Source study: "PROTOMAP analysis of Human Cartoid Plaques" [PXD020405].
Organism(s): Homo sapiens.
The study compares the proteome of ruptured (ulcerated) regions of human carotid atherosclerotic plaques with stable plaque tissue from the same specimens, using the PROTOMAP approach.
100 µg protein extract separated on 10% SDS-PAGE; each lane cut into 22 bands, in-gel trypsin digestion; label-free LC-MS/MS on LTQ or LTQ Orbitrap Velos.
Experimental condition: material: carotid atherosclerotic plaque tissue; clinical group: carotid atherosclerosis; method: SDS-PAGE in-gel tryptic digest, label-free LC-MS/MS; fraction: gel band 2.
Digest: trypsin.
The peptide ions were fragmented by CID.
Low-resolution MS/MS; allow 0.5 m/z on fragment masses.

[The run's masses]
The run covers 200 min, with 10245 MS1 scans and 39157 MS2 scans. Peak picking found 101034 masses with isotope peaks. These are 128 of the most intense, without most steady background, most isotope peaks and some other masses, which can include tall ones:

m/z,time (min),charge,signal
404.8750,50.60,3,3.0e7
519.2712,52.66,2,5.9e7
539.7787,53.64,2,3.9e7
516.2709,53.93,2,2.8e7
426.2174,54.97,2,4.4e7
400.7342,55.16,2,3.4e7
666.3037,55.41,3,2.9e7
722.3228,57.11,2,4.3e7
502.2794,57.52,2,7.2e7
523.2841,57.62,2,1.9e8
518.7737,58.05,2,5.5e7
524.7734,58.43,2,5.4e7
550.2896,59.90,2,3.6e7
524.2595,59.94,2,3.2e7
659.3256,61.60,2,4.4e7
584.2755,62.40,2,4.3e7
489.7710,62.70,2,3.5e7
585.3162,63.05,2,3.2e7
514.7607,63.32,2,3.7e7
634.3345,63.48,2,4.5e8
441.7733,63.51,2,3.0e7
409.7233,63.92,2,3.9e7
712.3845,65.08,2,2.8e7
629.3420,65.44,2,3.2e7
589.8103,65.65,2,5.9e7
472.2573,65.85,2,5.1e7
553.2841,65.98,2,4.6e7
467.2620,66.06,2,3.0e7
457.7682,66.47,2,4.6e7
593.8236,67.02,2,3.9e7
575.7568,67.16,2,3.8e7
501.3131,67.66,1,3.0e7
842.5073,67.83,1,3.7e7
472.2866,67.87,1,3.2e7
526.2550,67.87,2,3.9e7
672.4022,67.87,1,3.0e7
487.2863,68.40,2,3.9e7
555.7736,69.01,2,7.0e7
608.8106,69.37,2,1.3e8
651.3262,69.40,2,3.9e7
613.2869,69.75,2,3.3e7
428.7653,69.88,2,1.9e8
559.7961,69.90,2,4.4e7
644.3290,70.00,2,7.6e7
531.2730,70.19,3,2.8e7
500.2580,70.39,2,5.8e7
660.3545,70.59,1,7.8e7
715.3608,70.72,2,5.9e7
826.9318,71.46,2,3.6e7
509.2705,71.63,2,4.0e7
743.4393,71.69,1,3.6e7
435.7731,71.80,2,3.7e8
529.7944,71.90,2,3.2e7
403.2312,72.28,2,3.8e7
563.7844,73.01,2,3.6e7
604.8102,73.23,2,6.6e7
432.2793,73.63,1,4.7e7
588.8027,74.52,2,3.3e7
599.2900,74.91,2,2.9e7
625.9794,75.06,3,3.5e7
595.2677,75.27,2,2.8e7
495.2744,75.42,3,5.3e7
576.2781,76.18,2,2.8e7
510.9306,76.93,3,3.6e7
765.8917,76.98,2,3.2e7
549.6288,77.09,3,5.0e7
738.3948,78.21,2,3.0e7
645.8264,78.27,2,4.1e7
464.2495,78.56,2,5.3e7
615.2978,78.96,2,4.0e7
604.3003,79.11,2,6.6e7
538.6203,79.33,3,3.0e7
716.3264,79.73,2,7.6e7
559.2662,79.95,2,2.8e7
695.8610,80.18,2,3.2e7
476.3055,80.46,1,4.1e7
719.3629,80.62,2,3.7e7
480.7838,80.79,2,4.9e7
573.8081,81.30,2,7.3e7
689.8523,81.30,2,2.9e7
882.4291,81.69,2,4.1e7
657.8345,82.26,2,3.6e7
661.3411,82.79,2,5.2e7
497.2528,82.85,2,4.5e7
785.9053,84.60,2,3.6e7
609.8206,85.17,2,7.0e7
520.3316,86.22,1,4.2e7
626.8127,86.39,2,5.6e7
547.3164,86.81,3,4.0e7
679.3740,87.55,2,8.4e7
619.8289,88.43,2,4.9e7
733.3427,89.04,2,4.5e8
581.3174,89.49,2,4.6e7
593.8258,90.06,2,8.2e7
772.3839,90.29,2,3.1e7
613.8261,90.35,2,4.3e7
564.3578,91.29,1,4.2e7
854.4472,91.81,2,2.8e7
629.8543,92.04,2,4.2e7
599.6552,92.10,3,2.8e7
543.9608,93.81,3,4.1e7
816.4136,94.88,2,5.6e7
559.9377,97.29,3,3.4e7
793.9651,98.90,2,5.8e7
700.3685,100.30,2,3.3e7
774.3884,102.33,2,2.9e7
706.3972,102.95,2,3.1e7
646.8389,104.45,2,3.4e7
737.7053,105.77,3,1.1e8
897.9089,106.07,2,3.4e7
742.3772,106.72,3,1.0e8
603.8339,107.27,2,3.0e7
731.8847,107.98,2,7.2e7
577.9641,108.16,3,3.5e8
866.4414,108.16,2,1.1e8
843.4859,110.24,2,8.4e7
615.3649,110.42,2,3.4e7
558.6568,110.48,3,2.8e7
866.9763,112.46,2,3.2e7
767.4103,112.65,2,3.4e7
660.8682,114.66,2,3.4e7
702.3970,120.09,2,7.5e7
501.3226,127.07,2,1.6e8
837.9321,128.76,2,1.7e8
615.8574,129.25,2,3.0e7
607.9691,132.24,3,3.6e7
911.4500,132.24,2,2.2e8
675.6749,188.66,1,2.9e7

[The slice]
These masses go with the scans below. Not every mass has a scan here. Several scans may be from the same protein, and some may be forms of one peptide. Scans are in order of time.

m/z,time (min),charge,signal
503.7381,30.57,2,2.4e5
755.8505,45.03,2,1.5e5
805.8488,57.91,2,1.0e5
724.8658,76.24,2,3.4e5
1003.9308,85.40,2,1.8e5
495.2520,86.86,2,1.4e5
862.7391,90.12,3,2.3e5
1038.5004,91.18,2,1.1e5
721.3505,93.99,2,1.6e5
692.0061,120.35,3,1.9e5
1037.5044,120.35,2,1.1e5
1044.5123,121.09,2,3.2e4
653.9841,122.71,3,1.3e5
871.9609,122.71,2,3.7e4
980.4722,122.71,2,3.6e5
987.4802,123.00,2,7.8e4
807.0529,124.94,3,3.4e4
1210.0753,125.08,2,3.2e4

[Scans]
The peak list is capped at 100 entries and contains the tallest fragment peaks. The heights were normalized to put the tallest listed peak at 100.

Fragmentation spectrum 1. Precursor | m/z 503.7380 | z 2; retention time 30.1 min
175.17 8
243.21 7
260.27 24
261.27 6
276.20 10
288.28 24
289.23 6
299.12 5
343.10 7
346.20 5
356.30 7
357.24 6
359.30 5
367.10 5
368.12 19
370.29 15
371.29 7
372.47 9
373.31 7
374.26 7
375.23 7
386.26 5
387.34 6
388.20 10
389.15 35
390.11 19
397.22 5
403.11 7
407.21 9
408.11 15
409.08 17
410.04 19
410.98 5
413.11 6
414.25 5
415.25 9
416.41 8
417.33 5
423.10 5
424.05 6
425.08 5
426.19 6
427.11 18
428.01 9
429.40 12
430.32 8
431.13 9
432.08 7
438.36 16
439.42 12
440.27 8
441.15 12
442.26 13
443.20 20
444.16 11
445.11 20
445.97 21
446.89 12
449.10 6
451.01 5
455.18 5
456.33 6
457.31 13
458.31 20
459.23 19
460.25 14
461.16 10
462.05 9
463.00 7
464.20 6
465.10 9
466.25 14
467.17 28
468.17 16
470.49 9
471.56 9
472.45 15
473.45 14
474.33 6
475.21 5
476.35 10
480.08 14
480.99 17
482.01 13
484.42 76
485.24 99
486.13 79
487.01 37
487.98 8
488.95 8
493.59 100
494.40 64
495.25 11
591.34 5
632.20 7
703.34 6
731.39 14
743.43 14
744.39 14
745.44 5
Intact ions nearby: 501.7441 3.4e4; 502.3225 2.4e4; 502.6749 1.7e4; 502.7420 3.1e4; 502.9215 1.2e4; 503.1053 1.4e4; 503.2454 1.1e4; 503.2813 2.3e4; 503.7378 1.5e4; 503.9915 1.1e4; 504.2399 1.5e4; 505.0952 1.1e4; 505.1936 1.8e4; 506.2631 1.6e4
Identified fragments: nothing assigned
Best hit: unassigned

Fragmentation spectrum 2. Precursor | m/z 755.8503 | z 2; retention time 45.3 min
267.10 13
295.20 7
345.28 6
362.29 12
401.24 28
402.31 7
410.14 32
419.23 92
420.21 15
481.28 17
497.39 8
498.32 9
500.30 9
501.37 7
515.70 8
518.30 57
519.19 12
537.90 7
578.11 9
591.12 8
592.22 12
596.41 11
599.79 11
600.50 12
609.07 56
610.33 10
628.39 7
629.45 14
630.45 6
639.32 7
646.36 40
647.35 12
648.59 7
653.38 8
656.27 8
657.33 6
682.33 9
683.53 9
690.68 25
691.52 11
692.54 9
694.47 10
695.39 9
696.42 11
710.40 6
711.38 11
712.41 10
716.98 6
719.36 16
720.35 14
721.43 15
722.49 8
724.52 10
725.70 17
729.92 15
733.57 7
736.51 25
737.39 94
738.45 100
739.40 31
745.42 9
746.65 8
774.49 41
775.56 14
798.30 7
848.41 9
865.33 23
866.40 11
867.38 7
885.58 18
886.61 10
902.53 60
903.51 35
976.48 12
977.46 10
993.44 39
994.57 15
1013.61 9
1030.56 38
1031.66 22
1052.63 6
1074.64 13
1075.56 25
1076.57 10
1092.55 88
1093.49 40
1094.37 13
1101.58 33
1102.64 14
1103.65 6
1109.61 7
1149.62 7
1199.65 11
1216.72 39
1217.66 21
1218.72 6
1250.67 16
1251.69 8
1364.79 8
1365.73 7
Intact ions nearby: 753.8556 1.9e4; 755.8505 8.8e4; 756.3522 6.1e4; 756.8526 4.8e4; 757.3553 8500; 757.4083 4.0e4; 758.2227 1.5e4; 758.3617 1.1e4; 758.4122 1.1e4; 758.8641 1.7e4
Identified fragments: 267.10 is a2, 295.20 is b2, 345.28 is y3-NH3, 362.29 is y3, 401.24 is y4-H2O, 410.14 is b3, 419.23 is y4, 420.21 is y4 iso1, 481.28 is b4, 500.30 is y5-H2O, 515.70 is y9++, 518.30 is y5, 519.19 is y5 iso1, 592.22 is b5-NH3, 609.07 is y11++, 628.39 is y6-H2O, 646.36 is y6, 647.35 is y6 iso1, 719.36 is b6-H2O, 737.39 is b6, 774.49 is y7, 775.56 is y7 iso1, 848.41 is b7-NH3, 865.33 is b7, 866.40 is b7 iso1, 902.53 is y8, 903.51 is y8 iso1, 976.48 is b8-NH3, 993.44 is b8, 994.57 is b8 iso1, 1030.56 is y9, 1031.66 is y9 iso1, 1075.56 is b9-NH3, 1076.57 is b9-NH3 iso1, 1092.55 is b9, 1093.49 is b9 iso1, 1101.58 is y10, 1102.64 is y10 iso1, 1149.62 is b10, 1216.72 is y11, 1217.66 is y11 iso1, 1250.67 is b11, 1251.69 is b11 iso1
Best hit: MYDAQQQQVGTNK (confidence 99%)

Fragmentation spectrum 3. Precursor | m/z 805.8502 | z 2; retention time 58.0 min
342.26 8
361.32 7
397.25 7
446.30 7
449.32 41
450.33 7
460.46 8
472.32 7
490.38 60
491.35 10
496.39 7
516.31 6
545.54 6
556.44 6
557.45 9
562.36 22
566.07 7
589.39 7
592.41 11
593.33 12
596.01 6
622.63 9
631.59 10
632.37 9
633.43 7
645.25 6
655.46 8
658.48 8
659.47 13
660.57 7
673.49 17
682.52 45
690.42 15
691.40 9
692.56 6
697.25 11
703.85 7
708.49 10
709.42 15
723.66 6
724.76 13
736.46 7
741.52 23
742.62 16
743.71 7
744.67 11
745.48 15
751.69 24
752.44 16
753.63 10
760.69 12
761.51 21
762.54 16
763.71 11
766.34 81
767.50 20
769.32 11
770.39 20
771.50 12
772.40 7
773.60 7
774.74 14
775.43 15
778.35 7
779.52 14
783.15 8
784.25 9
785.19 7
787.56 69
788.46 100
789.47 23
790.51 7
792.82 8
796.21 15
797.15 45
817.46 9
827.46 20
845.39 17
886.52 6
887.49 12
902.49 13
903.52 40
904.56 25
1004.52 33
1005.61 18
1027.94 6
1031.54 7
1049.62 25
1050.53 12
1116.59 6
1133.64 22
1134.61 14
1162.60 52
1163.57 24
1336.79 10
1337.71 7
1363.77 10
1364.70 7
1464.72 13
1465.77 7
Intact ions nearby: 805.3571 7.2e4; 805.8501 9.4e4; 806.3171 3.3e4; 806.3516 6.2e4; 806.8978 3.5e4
Identified fragments: 449.32 is y3, 562.36 is y4, 589.39 is b5-H2O, 682.52 is y11++, 709.42 is y5, 766.34 is y6, 767.50 is y6 iso1, 797.15 is parent-H2O++, 827.46 is b7-H2O, 845.39 is b7, 886.52 is y7-NH3, 902.49 is b8, 903.52 is y7, 904.56 is y7 iso1, 1004.52 is y8, 1005.61 is y8 iso1, 1031.54 is b9-H2O, 1116.59 is y9-NH3, 1133.64 is y9, 1134.61 is y9 iso1, 1162.60 is b10, 1163.57 is b10 iso1, 1363.77 is y11, 1364.70 is y11 iso1, 1464.72 is b12, 1465.77 is b12 iso1
Best hit: SC(cam)TEETHGFIC(pam)QK (confidence 75%); or another sequence or form (confidence 25%)

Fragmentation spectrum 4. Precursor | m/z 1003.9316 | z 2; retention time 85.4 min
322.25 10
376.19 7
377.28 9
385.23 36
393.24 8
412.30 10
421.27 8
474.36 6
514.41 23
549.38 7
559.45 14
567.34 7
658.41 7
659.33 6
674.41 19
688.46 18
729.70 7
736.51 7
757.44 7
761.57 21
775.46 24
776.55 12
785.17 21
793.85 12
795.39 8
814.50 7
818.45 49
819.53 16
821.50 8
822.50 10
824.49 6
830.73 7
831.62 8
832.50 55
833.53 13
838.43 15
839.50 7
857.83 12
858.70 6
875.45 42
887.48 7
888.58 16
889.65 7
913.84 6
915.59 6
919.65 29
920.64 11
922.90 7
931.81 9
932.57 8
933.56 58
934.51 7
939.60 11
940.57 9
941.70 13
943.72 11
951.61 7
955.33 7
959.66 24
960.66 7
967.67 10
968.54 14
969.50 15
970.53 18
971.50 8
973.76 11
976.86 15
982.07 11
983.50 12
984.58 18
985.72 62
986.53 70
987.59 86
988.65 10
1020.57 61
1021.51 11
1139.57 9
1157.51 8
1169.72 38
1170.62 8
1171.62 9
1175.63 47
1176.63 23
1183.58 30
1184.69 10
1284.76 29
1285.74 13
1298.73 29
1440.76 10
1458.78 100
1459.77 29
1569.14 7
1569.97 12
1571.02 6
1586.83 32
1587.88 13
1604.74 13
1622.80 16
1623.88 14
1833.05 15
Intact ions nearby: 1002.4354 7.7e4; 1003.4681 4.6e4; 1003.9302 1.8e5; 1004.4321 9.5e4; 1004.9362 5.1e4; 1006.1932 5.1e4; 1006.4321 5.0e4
Identified fragments: 385.23 is y3, 393.24 is a4, 421.27 is b4, 514.41 is y4, 549.38 is b5, 688.46 is y5, 757.44 is y6-H2O, 775.46 is y6, 776.55 is y6 iso1, 793.85 is y13++, 814.50 is y7-H2O, 824.49 is b7, 832.50 is y7, 833.53 is y7 iso1, 875.45 is y14++, 915.59 is y8-H2O, 933.56 is y8, 934.51 is y8 iso1, 969.50 is b8-H2O, 970.53 is b8-NH3, 971.50 is b8-NH3 iso1, 987.59 is b8, 988.65 is b8 iso1, 1020.57 is y9, 1021.51 is y9 iso1, 1157.51 is b10-H2O, 1175.63 is b10, 1176.63 is b10 iso1, 1183.58 is y10, 1184.69 is y10 iso1, 1298.73 is y11, 1440.76 is y12-H2O, 1458.78 is y12, 1459.77 is y12 iso1, 1586.83 is y13, 1587.88 is y13 iso1, 1604.74 is b14-H2O, 1622.80 is b14, 1623.88 is b14 iso1, 1833.05 is b16
Best hit: GSLYQC(cam)DYSTGSC(pam)EPIR (confidence 90%)

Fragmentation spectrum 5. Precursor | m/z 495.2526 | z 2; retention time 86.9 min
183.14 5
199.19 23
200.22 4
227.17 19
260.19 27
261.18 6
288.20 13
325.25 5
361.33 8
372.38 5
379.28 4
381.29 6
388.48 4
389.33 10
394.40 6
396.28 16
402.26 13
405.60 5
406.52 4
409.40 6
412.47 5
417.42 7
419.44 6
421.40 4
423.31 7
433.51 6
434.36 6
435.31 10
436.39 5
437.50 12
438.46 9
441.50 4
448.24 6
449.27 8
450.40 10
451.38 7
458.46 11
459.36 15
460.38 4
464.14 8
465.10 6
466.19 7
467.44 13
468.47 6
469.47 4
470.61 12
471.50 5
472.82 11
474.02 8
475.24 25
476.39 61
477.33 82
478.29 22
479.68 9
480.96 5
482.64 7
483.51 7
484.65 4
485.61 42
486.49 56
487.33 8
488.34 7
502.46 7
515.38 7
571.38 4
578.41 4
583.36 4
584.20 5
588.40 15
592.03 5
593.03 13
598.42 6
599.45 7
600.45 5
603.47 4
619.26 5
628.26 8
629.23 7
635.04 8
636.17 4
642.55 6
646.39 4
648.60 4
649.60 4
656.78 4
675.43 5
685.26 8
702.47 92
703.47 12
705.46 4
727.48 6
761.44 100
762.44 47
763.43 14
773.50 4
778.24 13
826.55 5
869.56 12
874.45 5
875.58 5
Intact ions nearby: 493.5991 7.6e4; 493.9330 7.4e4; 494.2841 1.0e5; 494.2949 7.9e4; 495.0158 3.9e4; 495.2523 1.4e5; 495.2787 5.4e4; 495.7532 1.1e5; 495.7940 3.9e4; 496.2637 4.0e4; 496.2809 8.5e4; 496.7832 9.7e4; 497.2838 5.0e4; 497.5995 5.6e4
Identified fragments: 260.19 is a2, 288.20 is b2, 361.33 is y2, 402.26 is b3, 475.24 is y3, 486.49 is parent-H2O++, 515.38 is b4, 571.38 is y4-NH3, 588.40 is y4, 702.47 is y5, 703.47 is y5 iso1
Best hit: C(pam)ININWR (confidence 35%); or another sequence or form (confidence 65%)

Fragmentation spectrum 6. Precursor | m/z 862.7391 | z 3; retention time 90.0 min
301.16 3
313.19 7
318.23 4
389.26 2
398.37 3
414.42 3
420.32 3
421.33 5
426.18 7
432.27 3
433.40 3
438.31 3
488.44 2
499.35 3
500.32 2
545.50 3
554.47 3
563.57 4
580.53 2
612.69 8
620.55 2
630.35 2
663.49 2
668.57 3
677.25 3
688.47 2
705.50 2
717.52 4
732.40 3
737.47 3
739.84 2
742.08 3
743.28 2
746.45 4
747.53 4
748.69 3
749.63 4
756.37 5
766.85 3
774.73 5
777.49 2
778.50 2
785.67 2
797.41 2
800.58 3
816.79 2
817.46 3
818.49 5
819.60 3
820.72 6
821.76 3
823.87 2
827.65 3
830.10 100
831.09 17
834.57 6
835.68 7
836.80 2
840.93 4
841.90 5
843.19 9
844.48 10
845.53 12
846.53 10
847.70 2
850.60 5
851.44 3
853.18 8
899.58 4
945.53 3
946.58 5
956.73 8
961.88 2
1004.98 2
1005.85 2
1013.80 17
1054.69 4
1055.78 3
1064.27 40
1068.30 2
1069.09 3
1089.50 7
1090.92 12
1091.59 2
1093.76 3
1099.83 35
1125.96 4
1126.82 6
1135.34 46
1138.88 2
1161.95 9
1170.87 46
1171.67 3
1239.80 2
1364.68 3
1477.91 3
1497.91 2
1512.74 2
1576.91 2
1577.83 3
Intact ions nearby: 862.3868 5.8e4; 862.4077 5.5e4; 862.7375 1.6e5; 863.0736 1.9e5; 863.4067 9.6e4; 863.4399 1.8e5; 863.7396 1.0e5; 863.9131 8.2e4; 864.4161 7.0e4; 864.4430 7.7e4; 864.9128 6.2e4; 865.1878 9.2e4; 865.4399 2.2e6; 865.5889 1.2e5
Identified fragments: 318.23 is b3, 389.26 is b4, 620.55 is y12++, 756.37 is y7, 843.19 is y16++ or b17-H2O++, 899.58 is y17++, 956.73 is y18++, 1013.80 is y19++, 1064.27 is y20++, 1090.92 is y21-H2O++ or y21-NH3++, 1099.83 is y21++, 1135.34 is y22++, 1161.95 is y23-H2O++ or y23-NH3++, 1170.87 is y23++
Best hit: M(ox)VAAATNNLC(cam)E(me)AANAAVQGHASQEK (confidence 85%); or another sequence or form (confidence 15%)

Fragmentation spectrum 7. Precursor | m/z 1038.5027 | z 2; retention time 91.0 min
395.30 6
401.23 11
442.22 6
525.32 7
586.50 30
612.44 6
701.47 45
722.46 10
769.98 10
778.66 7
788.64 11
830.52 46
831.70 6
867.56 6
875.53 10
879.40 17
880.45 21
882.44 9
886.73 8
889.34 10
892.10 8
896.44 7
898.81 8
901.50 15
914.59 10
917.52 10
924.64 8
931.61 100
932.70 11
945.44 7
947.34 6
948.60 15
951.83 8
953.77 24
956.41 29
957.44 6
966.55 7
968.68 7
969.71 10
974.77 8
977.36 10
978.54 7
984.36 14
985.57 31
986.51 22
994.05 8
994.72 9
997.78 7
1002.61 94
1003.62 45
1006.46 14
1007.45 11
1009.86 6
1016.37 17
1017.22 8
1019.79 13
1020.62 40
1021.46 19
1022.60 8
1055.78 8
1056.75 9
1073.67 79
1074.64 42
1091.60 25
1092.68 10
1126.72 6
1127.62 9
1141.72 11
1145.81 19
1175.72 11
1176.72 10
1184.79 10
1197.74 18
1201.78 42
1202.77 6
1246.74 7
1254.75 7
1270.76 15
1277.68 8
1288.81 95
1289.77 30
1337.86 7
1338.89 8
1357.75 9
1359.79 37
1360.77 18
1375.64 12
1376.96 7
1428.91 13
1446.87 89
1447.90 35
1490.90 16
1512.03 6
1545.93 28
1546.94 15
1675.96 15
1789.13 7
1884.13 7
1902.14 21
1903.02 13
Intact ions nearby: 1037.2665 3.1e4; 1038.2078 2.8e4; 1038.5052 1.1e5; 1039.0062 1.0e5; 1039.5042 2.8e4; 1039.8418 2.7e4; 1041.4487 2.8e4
Identified fragments: 586.50 is y5, 612.44 is b6-H2O, 701.47 is y6, 788.64 is b8, 830.52 is y7, 831.70 is y7 iso1, 875.53 is b9, 914.59 is y8-NH3, 931.61 is y8, 932.70 is y8 iso1, 953.77 is y18++, 985.57 is b10-H2O, 1002.61 is y9, 1055.78 is y10-H2O, 1056.75 is y10-NH3 or b11-H2O, 1073.67 is y10, 1127.62 is b12-H2O, 1145.81 is b12, 1201.78 is y11, 1202.77 is y11 iso1, 1246.74 is b13, 1270.76 is y12-H2O, 1288.81 is y12, 1289.77 is y12 iso1, 1357.75 is b14-H2O, 1359.79 is y13, 1360.77 is y13 iso1, 1375.64 is b14, 1446.87 is y14, 1447.90 is y14 iso1, 1490.90 is b15, 1545.93 is y15, 1546.94 is y15 iso1, 1675.96 is b17, 1789.13 is b18, 1884.13 is b19-H2O, 1902.14 is b19, 1903.02 is b19 iso1
Best hit: AVE(me)GC(cam)VSASQAATEDGQLLR (confidence 85%); or another sequence or form (confidence 15%)

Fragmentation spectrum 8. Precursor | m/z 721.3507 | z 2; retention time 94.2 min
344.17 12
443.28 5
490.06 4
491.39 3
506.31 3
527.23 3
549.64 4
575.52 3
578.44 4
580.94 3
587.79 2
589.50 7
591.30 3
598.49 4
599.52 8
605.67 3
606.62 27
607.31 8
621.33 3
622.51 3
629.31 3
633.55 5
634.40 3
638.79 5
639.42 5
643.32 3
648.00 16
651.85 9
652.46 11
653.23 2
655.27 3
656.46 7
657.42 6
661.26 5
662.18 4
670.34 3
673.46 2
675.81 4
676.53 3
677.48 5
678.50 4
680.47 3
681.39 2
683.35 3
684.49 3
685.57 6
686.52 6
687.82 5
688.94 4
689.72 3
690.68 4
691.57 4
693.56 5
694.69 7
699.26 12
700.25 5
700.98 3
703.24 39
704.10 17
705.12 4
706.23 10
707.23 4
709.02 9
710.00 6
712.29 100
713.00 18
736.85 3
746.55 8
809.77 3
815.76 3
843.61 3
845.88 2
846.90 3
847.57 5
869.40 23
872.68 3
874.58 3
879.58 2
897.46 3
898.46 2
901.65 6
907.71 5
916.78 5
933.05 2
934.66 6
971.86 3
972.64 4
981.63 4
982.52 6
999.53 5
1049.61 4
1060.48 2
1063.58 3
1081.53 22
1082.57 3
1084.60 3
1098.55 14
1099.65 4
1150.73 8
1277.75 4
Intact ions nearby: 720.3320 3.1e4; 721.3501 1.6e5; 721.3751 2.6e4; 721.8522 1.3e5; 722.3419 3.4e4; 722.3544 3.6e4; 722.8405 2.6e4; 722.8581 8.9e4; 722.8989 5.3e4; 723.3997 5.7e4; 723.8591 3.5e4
Identified fragments: 344.17 is y3, 443.28 is y4, 599.52 is y5, 648.00 is b11++, 712.29 is parent-H2O++, 746.55 is y6, 847.57 is y7, 934.66 is y8, 981.63 is b8-H2O, 982.52 is b8-NH3, 999.53 is b8, 1049.61 is y9, 1081.53 is b9-NH3, 1082.57 is b9-NH3 iso1, 1098.55 is b9, 1099.65 is b9 iso1, 1150.73 is y10, 1277.75 is b11-NH3
Best hit: QYTDSTFRVPVE (confidence 99%)

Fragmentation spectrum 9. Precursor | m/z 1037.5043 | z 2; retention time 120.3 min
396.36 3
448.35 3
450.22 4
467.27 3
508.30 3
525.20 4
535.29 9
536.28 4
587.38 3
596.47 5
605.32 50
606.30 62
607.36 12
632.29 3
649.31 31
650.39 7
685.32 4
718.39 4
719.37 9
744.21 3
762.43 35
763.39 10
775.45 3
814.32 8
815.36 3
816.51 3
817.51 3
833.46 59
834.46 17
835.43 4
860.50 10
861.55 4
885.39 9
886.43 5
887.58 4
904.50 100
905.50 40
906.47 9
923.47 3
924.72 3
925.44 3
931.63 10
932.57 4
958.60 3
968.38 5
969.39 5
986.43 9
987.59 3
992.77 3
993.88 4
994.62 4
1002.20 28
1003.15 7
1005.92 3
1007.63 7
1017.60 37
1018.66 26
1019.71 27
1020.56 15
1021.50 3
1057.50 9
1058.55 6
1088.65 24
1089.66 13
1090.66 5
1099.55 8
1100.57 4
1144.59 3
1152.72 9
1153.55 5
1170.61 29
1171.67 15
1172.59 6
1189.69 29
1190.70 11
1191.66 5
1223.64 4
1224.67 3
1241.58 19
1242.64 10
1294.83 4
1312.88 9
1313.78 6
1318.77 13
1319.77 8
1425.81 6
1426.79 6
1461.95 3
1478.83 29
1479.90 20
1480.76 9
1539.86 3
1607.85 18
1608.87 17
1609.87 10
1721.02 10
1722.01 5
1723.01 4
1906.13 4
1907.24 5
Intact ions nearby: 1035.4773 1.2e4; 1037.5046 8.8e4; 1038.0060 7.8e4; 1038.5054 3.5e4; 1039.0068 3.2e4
Identified fragments: 448.35 is y3, 450.22 is b5-NH3, 467.27 is b5, 535.29 is y4, 536.28 is y4 iso1, 596.47 is b6, 632.29 is y5-NH3, 649.31 is y5, 650.39 is y5 iso1, 762.43 is y6, 763.39 is y6 iso1, 833.46 is y7, 834.46 is y7 iso1, 885.39 is b8, 904.50 is y8, 905.50 is y8 iso1, 968.38 is b9-H2O, 986.43 is b9, 987.59 is b9 iso1, 1002.20 is y18++, 1017.60 is y9, 1018.66 is y9 iso1, 1057.50 is b10, 1058.55 is b10 iso1, 1088.65 is y10, 1089.66 is y10 iso1, 1152.72 is b11-H2O, 1170.61 is b11, 1189.69 is y11, 1190.70 is y11 iso1, 1223.64 is b12-H2O, 1241.58 is b12, 1242.64 is b12 iso1, 1318.77 is y12, 1319.77 is y12 iso1, 1425.81 is b14, 1426.79 is b14 iso1, 1478.83 is y13, 1479.90 is y13 iso1, 1539.86 is b15, 1607.85 is y14, 1721.02 is y15, 1722.01 is y15 iso1
Best hit: APGQLEC(cam)ETAIAALNSC(cam)LR (confidence 99%)

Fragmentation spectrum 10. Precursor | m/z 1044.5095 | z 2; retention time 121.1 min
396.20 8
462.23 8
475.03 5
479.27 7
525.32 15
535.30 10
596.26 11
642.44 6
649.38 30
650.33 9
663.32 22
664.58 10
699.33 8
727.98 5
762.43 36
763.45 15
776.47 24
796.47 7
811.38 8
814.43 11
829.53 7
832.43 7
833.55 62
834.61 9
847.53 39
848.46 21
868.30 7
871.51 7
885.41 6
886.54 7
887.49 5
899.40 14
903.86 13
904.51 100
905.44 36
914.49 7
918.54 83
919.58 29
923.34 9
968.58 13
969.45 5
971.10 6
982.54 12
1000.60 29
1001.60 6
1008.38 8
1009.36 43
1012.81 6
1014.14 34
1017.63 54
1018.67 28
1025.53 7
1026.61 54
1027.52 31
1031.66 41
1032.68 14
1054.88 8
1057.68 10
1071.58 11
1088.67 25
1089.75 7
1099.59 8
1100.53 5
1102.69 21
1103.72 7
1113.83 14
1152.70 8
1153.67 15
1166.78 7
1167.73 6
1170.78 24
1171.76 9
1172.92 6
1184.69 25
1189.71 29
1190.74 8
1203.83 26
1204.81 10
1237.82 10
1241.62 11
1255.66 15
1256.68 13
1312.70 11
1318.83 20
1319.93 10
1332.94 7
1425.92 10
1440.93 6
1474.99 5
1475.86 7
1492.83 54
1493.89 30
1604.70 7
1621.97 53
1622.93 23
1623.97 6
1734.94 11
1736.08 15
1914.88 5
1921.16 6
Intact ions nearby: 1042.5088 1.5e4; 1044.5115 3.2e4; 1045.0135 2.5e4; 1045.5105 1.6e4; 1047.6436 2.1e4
Compared with scan 9, the neutral mass is about 14.01 Da heavier. Recurring here: that scan's y5, y6, y7, y8, y9, y10, y11 and y12. Shifted by that mass: scan 9's b8 to 899.40, b10 to 1071.58, b11 to 1184.69, b12 to 1255.66, y13 to 1492.83.
Identified fragments: 535.30 is y4, 596.26 is b6, 649.38 is y5, 650.33 is y5 iso1, 762.43 is y6, 763.45 is y6 iso1, 811.38 is y14++, 833.55 is y7, 834.61 is y7 iso1, 871.51 is a8, 886.54 is y8-H2O, 899.40 is b8, 904.51 is y8, 905.44 is y8 iso1, 982.54 is b9-H2O, 1000.60 is b9 or y9-NH3, 1009.36 is y18++, 1017.63 is y9, 1018.67 is y9 iso1, 1071.58 is b10, 1088.67 is y10, 1089.75 is y10 iso1, 1184.69 is b11, 1189.71 is y11, 1190.74 is y11 iso1, 1255.66 is b12, 1256.68 is b12 iso1, 1318.83 is y12, 1319.93 is y12 iso1, 1475.86 is y13-NH3, 1492.83 is y13, 1493.89 is y13 iso1, 1621.97 is y14, 1622.93 is y14 iso1, 1734.94 is y15
Best hit: APGQLEC(pam)ETAIAALNSC(cam)LR (confidence 75%); or another sequence or form (confidence 25%)

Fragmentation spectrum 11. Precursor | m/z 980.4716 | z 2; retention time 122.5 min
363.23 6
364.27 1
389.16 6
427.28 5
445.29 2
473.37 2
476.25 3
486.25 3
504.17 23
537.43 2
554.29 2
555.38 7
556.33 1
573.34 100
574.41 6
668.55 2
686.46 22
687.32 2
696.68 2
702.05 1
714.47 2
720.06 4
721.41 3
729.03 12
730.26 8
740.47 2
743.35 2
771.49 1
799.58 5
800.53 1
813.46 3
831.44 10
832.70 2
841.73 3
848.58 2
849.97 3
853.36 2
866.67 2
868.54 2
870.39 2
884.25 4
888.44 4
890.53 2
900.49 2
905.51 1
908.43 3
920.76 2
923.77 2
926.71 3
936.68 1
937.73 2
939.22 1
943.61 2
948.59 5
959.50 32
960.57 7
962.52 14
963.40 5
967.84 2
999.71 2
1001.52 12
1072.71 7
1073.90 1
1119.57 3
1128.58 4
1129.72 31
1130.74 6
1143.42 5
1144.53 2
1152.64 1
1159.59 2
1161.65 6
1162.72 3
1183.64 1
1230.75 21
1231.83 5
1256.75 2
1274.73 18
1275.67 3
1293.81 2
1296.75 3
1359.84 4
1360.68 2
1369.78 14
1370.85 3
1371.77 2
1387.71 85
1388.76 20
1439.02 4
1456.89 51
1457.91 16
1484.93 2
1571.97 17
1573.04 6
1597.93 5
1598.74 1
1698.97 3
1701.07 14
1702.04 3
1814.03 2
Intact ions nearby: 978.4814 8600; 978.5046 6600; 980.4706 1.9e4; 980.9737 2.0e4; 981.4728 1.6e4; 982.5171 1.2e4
Identified fragments: 363.23 is y3, 364.27 is y3 iso1, 389.16 is b3, 486.25 is b4-H2O, 504.17 is b4, 555.38 is y5-H2O, 573.34 is y5, 574.41 is y5 iso1, 668.55 is y6-H2O, 686.46 is y6, 687.32 is y6 iso1, 729.03 is y13++, 799.58 is y7, 800.53 is y7 iso1, 813.46 is b7-H2O, 831.44 is b7, 870.39 is b8-H2O, 888.44 is b8, 959.50 is y8, 960.57 is y8 iso1, 1001.52 is b9, 1072.71 is y9, 1073.90 is y9 iso1, 1129.72 is y10, 1130.74 is y10 iso1, 1143.42 is b10-H2O, 1144.53 is b10-H2O iso1, 1161.65 is b10, 1162.72 is b10 iso1, 1230.75 is y11, 1231.83 is y11 iso1, 1256.75 is b11-H2O, 1274.73 is b11, 1275.67 is b11 iso1, 1359.84 is y12, 1360.68 is y12 iso1, 1369.78 is b12-H2O, 1370.85 is b12-H2O iso1, 1387.71 is b12, 1388.76 is b12 iso1, 1456.89 is y13, 1457.91 is y13 iso1, 1571.97 is y14, 1573.04 is y14 iso1, 1597.93 is b14, 1598.74 is b14 iso1, 1698.97 is b15, 1701.07 is y15, 1702.04 is y15 iso1, 1814.03 is b16
Best hit: C(cam)VEDPETGLC(cam)LLPLTDK (confidence 99%)

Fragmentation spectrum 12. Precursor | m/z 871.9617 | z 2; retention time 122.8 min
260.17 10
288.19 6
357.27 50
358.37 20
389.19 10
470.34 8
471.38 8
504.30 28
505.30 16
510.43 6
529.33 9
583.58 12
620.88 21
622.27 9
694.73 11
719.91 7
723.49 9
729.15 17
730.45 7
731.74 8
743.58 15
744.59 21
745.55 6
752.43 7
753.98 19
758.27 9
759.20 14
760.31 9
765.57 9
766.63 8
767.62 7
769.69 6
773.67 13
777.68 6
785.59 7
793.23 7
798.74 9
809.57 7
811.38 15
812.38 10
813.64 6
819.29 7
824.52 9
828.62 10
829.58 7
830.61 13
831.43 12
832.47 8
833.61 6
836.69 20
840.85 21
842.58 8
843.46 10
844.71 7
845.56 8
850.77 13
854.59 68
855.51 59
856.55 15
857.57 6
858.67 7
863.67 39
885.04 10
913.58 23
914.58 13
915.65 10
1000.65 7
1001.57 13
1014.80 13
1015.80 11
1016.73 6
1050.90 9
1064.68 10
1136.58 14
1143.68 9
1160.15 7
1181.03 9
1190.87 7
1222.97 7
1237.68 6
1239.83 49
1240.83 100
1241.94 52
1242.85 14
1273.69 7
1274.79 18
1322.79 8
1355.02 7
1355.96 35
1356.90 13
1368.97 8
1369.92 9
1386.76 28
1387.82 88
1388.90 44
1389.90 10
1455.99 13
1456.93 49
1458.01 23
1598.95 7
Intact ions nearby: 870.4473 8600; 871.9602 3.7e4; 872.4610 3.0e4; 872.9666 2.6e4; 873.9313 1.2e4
Identified fragments: 260.17 is y2 or a2, 288.19 is b2, 357.27 is y3, 389.19 is b3, 470.34 is y4, 504.30 is b4, 583.58 is y5, 729.15 is b6, 743.58 is y6, 913.58 is y8, 914.58 is y8 iso1, 1000.65 is b9, 1014.80 is y9, 1239.83 is y11, 1273.69 is b11, 1386.76 is b12, 1455.99 is y13
Best hit: C(pam)ITDPQTGLC(cam)LLPLK (confidence 75%); or another sequence or form (confidence 25%)

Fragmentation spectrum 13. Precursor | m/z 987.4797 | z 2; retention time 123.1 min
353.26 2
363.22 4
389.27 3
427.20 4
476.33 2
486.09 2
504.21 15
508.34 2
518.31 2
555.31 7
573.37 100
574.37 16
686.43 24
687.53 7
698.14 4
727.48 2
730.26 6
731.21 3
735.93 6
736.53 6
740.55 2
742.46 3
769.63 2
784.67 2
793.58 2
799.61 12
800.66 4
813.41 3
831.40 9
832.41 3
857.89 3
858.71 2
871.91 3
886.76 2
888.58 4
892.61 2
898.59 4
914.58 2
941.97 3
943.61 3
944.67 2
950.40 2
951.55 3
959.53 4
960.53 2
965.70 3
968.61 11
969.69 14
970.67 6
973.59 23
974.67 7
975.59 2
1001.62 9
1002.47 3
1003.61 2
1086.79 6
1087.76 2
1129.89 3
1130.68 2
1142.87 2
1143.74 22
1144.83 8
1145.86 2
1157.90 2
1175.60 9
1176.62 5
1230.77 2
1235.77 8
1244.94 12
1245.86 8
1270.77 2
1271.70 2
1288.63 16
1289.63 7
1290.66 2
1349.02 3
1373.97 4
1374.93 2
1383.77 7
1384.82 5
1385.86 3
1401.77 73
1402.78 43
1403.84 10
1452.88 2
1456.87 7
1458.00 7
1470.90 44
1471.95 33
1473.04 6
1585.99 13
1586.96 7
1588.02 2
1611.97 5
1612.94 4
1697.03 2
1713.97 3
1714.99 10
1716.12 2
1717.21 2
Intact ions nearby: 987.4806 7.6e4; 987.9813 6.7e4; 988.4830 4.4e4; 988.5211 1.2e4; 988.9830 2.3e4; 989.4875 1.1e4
Compared with scan 11, this peptide measures about 14.02 Da heavier. Shared peaks include that scan's b4, b7, b8, b9, y3, y5, y6 and y7. Moved by the same mass: that scan's b10 to 1175.60, b11 to 1288.63, b12 to 1401.77, b14 to 1611.97, y8 to 973.59.
Identified fragments: 363.22 is y3, 389.27 is b3, 504.21 is b4, 573.37 is y5, 574.37 is y5 iso1, 686.43 is y6, 730.26 is b6, 731.21 is b6 iso1, 799.61 is y7, 800.66 is y7 iso1, 813.41 is b7-H2O, 831.40 is b7, 832.41 is b7 iso1, 888.58 is b8, 973.59 is y8, 974.67 is y8 iso1, 1001.62 is b9, 1002.47 is b9 iso1, 1086.79 is y9, 1087.76 is y9 iso1, 1143.74 is y10, 1144.83 is y10 iso1, 1175.60 is b10, 1176.62 is b10 iso1, 1244.94 is y11, 1245.86 is y11 iso1, 1270.77 is b11-H2O, 1271.70 is b11-H2O iso1, 1288.63 is b11, 1289.63 is b11 iso1, 1373.97 is y12, 1374.93 is y12 iso1, 1383.77 is b12-H2O, 1384.82 is b12-H2O iso1, 1401.77 is b12, 1402.78 is b12 iso1, 1452.88 is y13-H2O, 1470.90 is y13, 1471.95 is y13 iso1, 1585.99 is y14, 1586.96 is y14 iso1, 1611.97 is b14, 1612.94 is b14 iso1, 1714.99 is y15, 1716.12 is y15 iso1
Best hit: C(cam)VEDPETGLC(pam)LLPLTDK (confidence 90%)

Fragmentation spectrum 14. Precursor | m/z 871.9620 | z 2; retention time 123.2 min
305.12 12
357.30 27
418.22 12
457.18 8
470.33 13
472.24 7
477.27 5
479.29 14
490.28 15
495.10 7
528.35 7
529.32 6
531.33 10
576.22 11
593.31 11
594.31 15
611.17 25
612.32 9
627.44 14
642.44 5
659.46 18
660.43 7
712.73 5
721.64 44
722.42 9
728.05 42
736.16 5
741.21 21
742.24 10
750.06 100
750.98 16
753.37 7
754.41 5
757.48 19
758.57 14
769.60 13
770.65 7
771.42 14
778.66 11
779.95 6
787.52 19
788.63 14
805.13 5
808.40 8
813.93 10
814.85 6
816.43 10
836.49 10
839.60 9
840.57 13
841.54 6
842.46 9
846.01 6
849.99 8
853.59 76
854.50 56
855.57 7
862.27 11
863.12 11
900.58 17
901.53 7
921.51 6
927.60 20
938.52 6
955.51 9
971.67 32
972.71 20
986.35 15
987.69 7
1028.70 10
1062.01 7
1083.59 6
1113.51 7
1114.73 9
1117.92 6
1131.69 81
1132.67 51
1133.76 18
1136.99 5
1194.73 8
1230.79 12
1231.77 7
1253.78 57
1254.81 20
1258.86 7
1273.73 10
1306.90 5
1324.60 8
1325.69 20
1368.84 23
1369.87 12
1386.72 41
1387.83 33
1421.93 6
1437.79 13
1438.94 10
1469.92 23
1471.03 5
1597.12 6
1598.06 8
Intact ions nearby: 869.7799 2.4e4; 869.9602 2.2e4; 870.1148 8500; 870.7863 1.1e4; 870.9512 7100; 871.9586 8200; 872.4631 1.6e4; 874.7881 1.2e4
Identified fragments: 357.30 is y3, 470.33 is y4, 472.24 is b4-H2O, 490.28 is b4, 627.44 is y11++, 757.48 is y6, 816.43 is b7, 853.59 is y7-NH3, 863.12 is parent-H2O++, 927.60 is y8, 1028.70 is y9, 1253.78 is y11, 1254.81 is y11 iso1, 1273.73 is b11, 1368.84 is y12, 1369.87 is y12 iso1, 1386.72 is b12, 1387.83 is b12 iso1, 1469.92 is y13, 1471.03 is y13 iso1
Best hit: C(cam)ITDPQTGLC(pam)LLPLK (confidence 75%); or another sequence or form (confidence 25%)

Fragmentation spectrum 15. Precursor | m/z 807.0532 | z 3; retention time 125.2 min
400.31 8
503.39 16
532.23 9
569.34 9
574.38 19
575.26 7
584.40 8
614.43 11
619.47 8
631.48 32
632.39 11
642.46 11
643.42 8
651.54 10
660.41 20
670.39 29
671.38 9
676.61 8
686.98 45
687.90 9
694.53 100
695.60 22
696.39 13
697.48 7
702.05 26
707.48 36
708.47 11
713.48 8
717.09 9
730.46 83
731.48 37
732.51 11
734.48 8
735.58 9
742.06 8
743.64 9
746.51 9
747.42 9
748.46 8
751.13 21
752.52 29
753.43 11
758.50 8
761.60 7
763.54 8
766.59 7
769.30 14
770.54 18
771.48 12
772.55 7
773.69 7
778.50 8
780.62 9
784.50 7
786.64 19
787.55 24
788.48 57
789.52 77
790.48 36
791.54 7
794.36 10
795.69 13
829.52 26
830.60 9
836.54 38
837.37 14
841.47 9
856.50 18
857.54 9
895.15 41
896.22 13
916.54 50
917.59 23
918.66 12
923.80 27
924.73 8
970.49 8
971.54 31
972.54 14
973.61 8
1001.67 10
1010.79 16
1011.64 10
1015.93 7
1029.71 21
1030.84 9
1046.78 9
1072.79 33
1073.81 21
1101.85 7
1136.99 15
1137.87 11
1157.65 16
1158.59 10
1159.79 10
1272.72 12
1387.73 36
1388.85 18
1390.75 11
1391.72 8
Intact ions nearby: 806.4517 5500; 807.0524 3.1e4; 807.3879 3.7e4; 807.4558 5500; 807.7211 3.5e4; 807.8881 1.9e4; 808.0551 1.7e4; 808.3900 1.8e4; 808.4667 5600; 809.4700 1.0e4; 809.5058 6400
Identified fragments: 400.31 is b4, 503.39 is y4, 574.38 is b5, 575.26 is b5 iso1, 614.43 is y5-NH3, 631.48 is y5, 632.39 is y5 iso1, 660.41 is b12++, 686.98 is b13-H2O++, 713.48 is y6-NH3, 730.46 is y6, 731.48 is y6 iso1, 752.52 is b14++, 829.52 is y7, 830.60 is y7 iso1, 836.54 is b16-H2O++, 841.47 is b8, 895.15 is y16++ or b17++, 916.54 is y8, 917.59 is y8 iso1, 923.80 is y17++, 970.49 is b9, 1010.79 is y18++, 1015.93 is b19++, 1029.71 is y9, 1030.84 is y9 iso1, 1072.79 is b20++
Best hit: AQEAC(pam)GPLEM(ox)DSALSVVQNLEK (confidence 70%); or another sequence or form (confidence 30%)

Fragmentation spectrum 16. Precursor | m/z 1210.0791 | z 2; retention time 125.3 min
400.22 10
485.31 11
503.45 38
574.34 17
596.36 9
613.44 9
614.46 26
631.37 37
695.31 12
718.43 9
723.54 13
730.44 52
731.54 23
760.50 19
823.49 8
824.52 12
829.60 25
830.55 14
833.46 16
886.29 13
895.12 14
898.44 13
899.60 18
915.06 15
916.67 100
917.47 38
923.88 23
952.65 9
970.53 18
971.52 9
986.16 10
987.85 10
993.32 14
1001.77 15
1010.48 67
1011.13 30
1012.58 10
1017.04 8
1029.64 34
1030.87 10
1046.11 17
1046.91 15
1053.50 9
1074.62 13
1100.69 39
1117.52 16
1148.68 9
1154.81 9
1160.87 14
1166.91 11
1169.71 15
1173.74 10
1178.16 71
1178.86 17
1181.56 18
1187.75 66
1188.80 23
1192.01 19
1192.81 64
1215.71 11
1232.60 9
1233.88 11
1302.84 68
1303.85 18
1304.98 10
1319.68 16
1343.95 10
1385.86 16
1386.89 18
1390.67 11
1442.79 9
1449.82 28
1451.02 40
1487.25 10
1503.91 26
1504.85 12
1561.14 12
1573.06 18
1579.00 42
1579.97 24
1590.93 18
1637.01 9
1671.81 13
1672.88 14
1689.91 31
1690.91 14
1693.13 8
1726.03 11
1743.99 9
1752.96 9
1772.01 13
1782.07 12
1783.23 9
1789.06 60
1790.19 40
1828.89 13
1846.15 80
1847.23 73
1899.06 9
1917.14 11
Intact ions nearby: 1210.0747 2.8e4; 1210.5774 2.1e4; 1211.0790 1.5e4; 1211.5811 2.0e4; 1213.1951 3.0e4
Identified fragments: 400.22 is b4, 503.45 is y4, 574.34 is b5, 613.44 is y5-H2O or b6-H2O, 614.46 is y5-NH3 or b6-NH3, 631.37 is b6, 730.44 is y6, 731.54 is y6 iso1, 823.49 is b8-H2O, 824.52 is b8-NH3, 829.60 is y7, 830.55 is y7 iso1, 895.12 is y16++, 899.60 is y8-NH3, 916.67 is y8, 917.47 is y8 iso1, 952.65 is b9-H2O, 970.53 is b9, 971.52 is b9 iso1, 1010.48 is y18++, 1029.64 is y9, 1046.11 is y19++, 1100.69 is y10, 1117.52 is b10, 1187.75 is y11, 1188.80 is y11 iso1, 1232.60 is b11, 1302.84 is y12, 1303.85 is y12 iso1, 1319.68 is b12, 1390.67 is b13, 1449.82 is y13, 1503.91 is b14, 1504.85 is b14 iso1, 1579.00 is y14, 1579.97 is y14 iso1, 1590.93 is b15, 1671.81 is b16-H2O, 1672.88 is b16-NH3, 1689.91 is b16, 1690.91 is b16 iso1, 1772.01 is y16-NH3 or b17-NH3, 1789.06 is y16, 1790.19 is y16 iso1, 1846.15 is y17, 1847.23 is y17 iso1, 1899.06 is b18-H2O, 1917.14 is b18
Best hit: AQEAC(pam)GPLEM(ox)DSALSVVQNLEK (confidence 75%); or another sequence or form (confidence 25%)

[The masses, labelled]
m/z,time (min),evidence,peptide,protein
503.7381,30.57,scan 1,no label,-
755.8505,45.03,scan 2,MYDAQQQQVGTNK,LRP1
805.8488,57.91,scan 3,SC(cam)TEETHGFIC(pam)QK (uncertain),"MRC2, if the peptide is right"
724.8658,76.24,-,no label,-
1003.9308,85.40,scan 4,GSLYQC(cam)DYSTGSC(pam)EPIR,ITGAM
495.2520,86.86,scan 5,C(pam)ININWR (only a guess),"LRP1, if the peptide is right"
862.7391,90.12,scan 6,M(ox)VAAATNNLC(cam)E(me)AANAAVQGHASQEK,TLN1
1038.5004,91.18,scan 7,AVE(me)GC(cam)VSASQAATEDGQLLR,TLN1
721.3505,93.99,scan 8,QYTDSTFRVPVE,CP
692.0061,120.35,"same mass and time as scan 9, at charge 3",APGQLEC(cam)ETAIAALNSC(cam)LR,TLN1
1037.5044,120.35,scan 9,APGQLEC(cam)ETAIAALNSC(cam)LR,TLN1
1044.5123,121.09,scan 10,APGQLEC(pam)ETAIAALNSC(cam)LR (uncertain),"TLN1, if the peptide is right"
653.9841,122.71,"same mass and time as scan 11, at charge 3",C(cam)VEDPETGLC(cam)LLPLTDK,PLEC
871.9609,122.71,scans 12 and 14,C(cam)ITDPQTGLC(pam)LLPLK (uncertain),"PLEC, if the peptide is right"
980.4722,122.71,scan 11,C(cam)VEDPETGLC(cam)LLPLTDK,PLEC
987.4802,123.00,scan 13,C(cam)VEDPETGLC(pam)LLPLTDK,PLEC
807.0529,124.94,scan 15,AQEAC(pam)GPLEM(ox)DSALSVVQNLEK (uncertain),"TLN1, if the peptide is right"
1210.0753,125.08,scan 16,AQEAC(pam)GPLEM(ox)DSALSVVQNLEK (uncertain),"TLN1, if the peptide is right"

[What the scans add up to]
- Scans 6, 7 and 9: 3 peptides of Talin-1 (TLN1, Q9Y490). These scans cover residues 746-765, 1655-1673 and 2399-2423 of its 2541 residues. Scans 10, 15 and 16 may belong here too.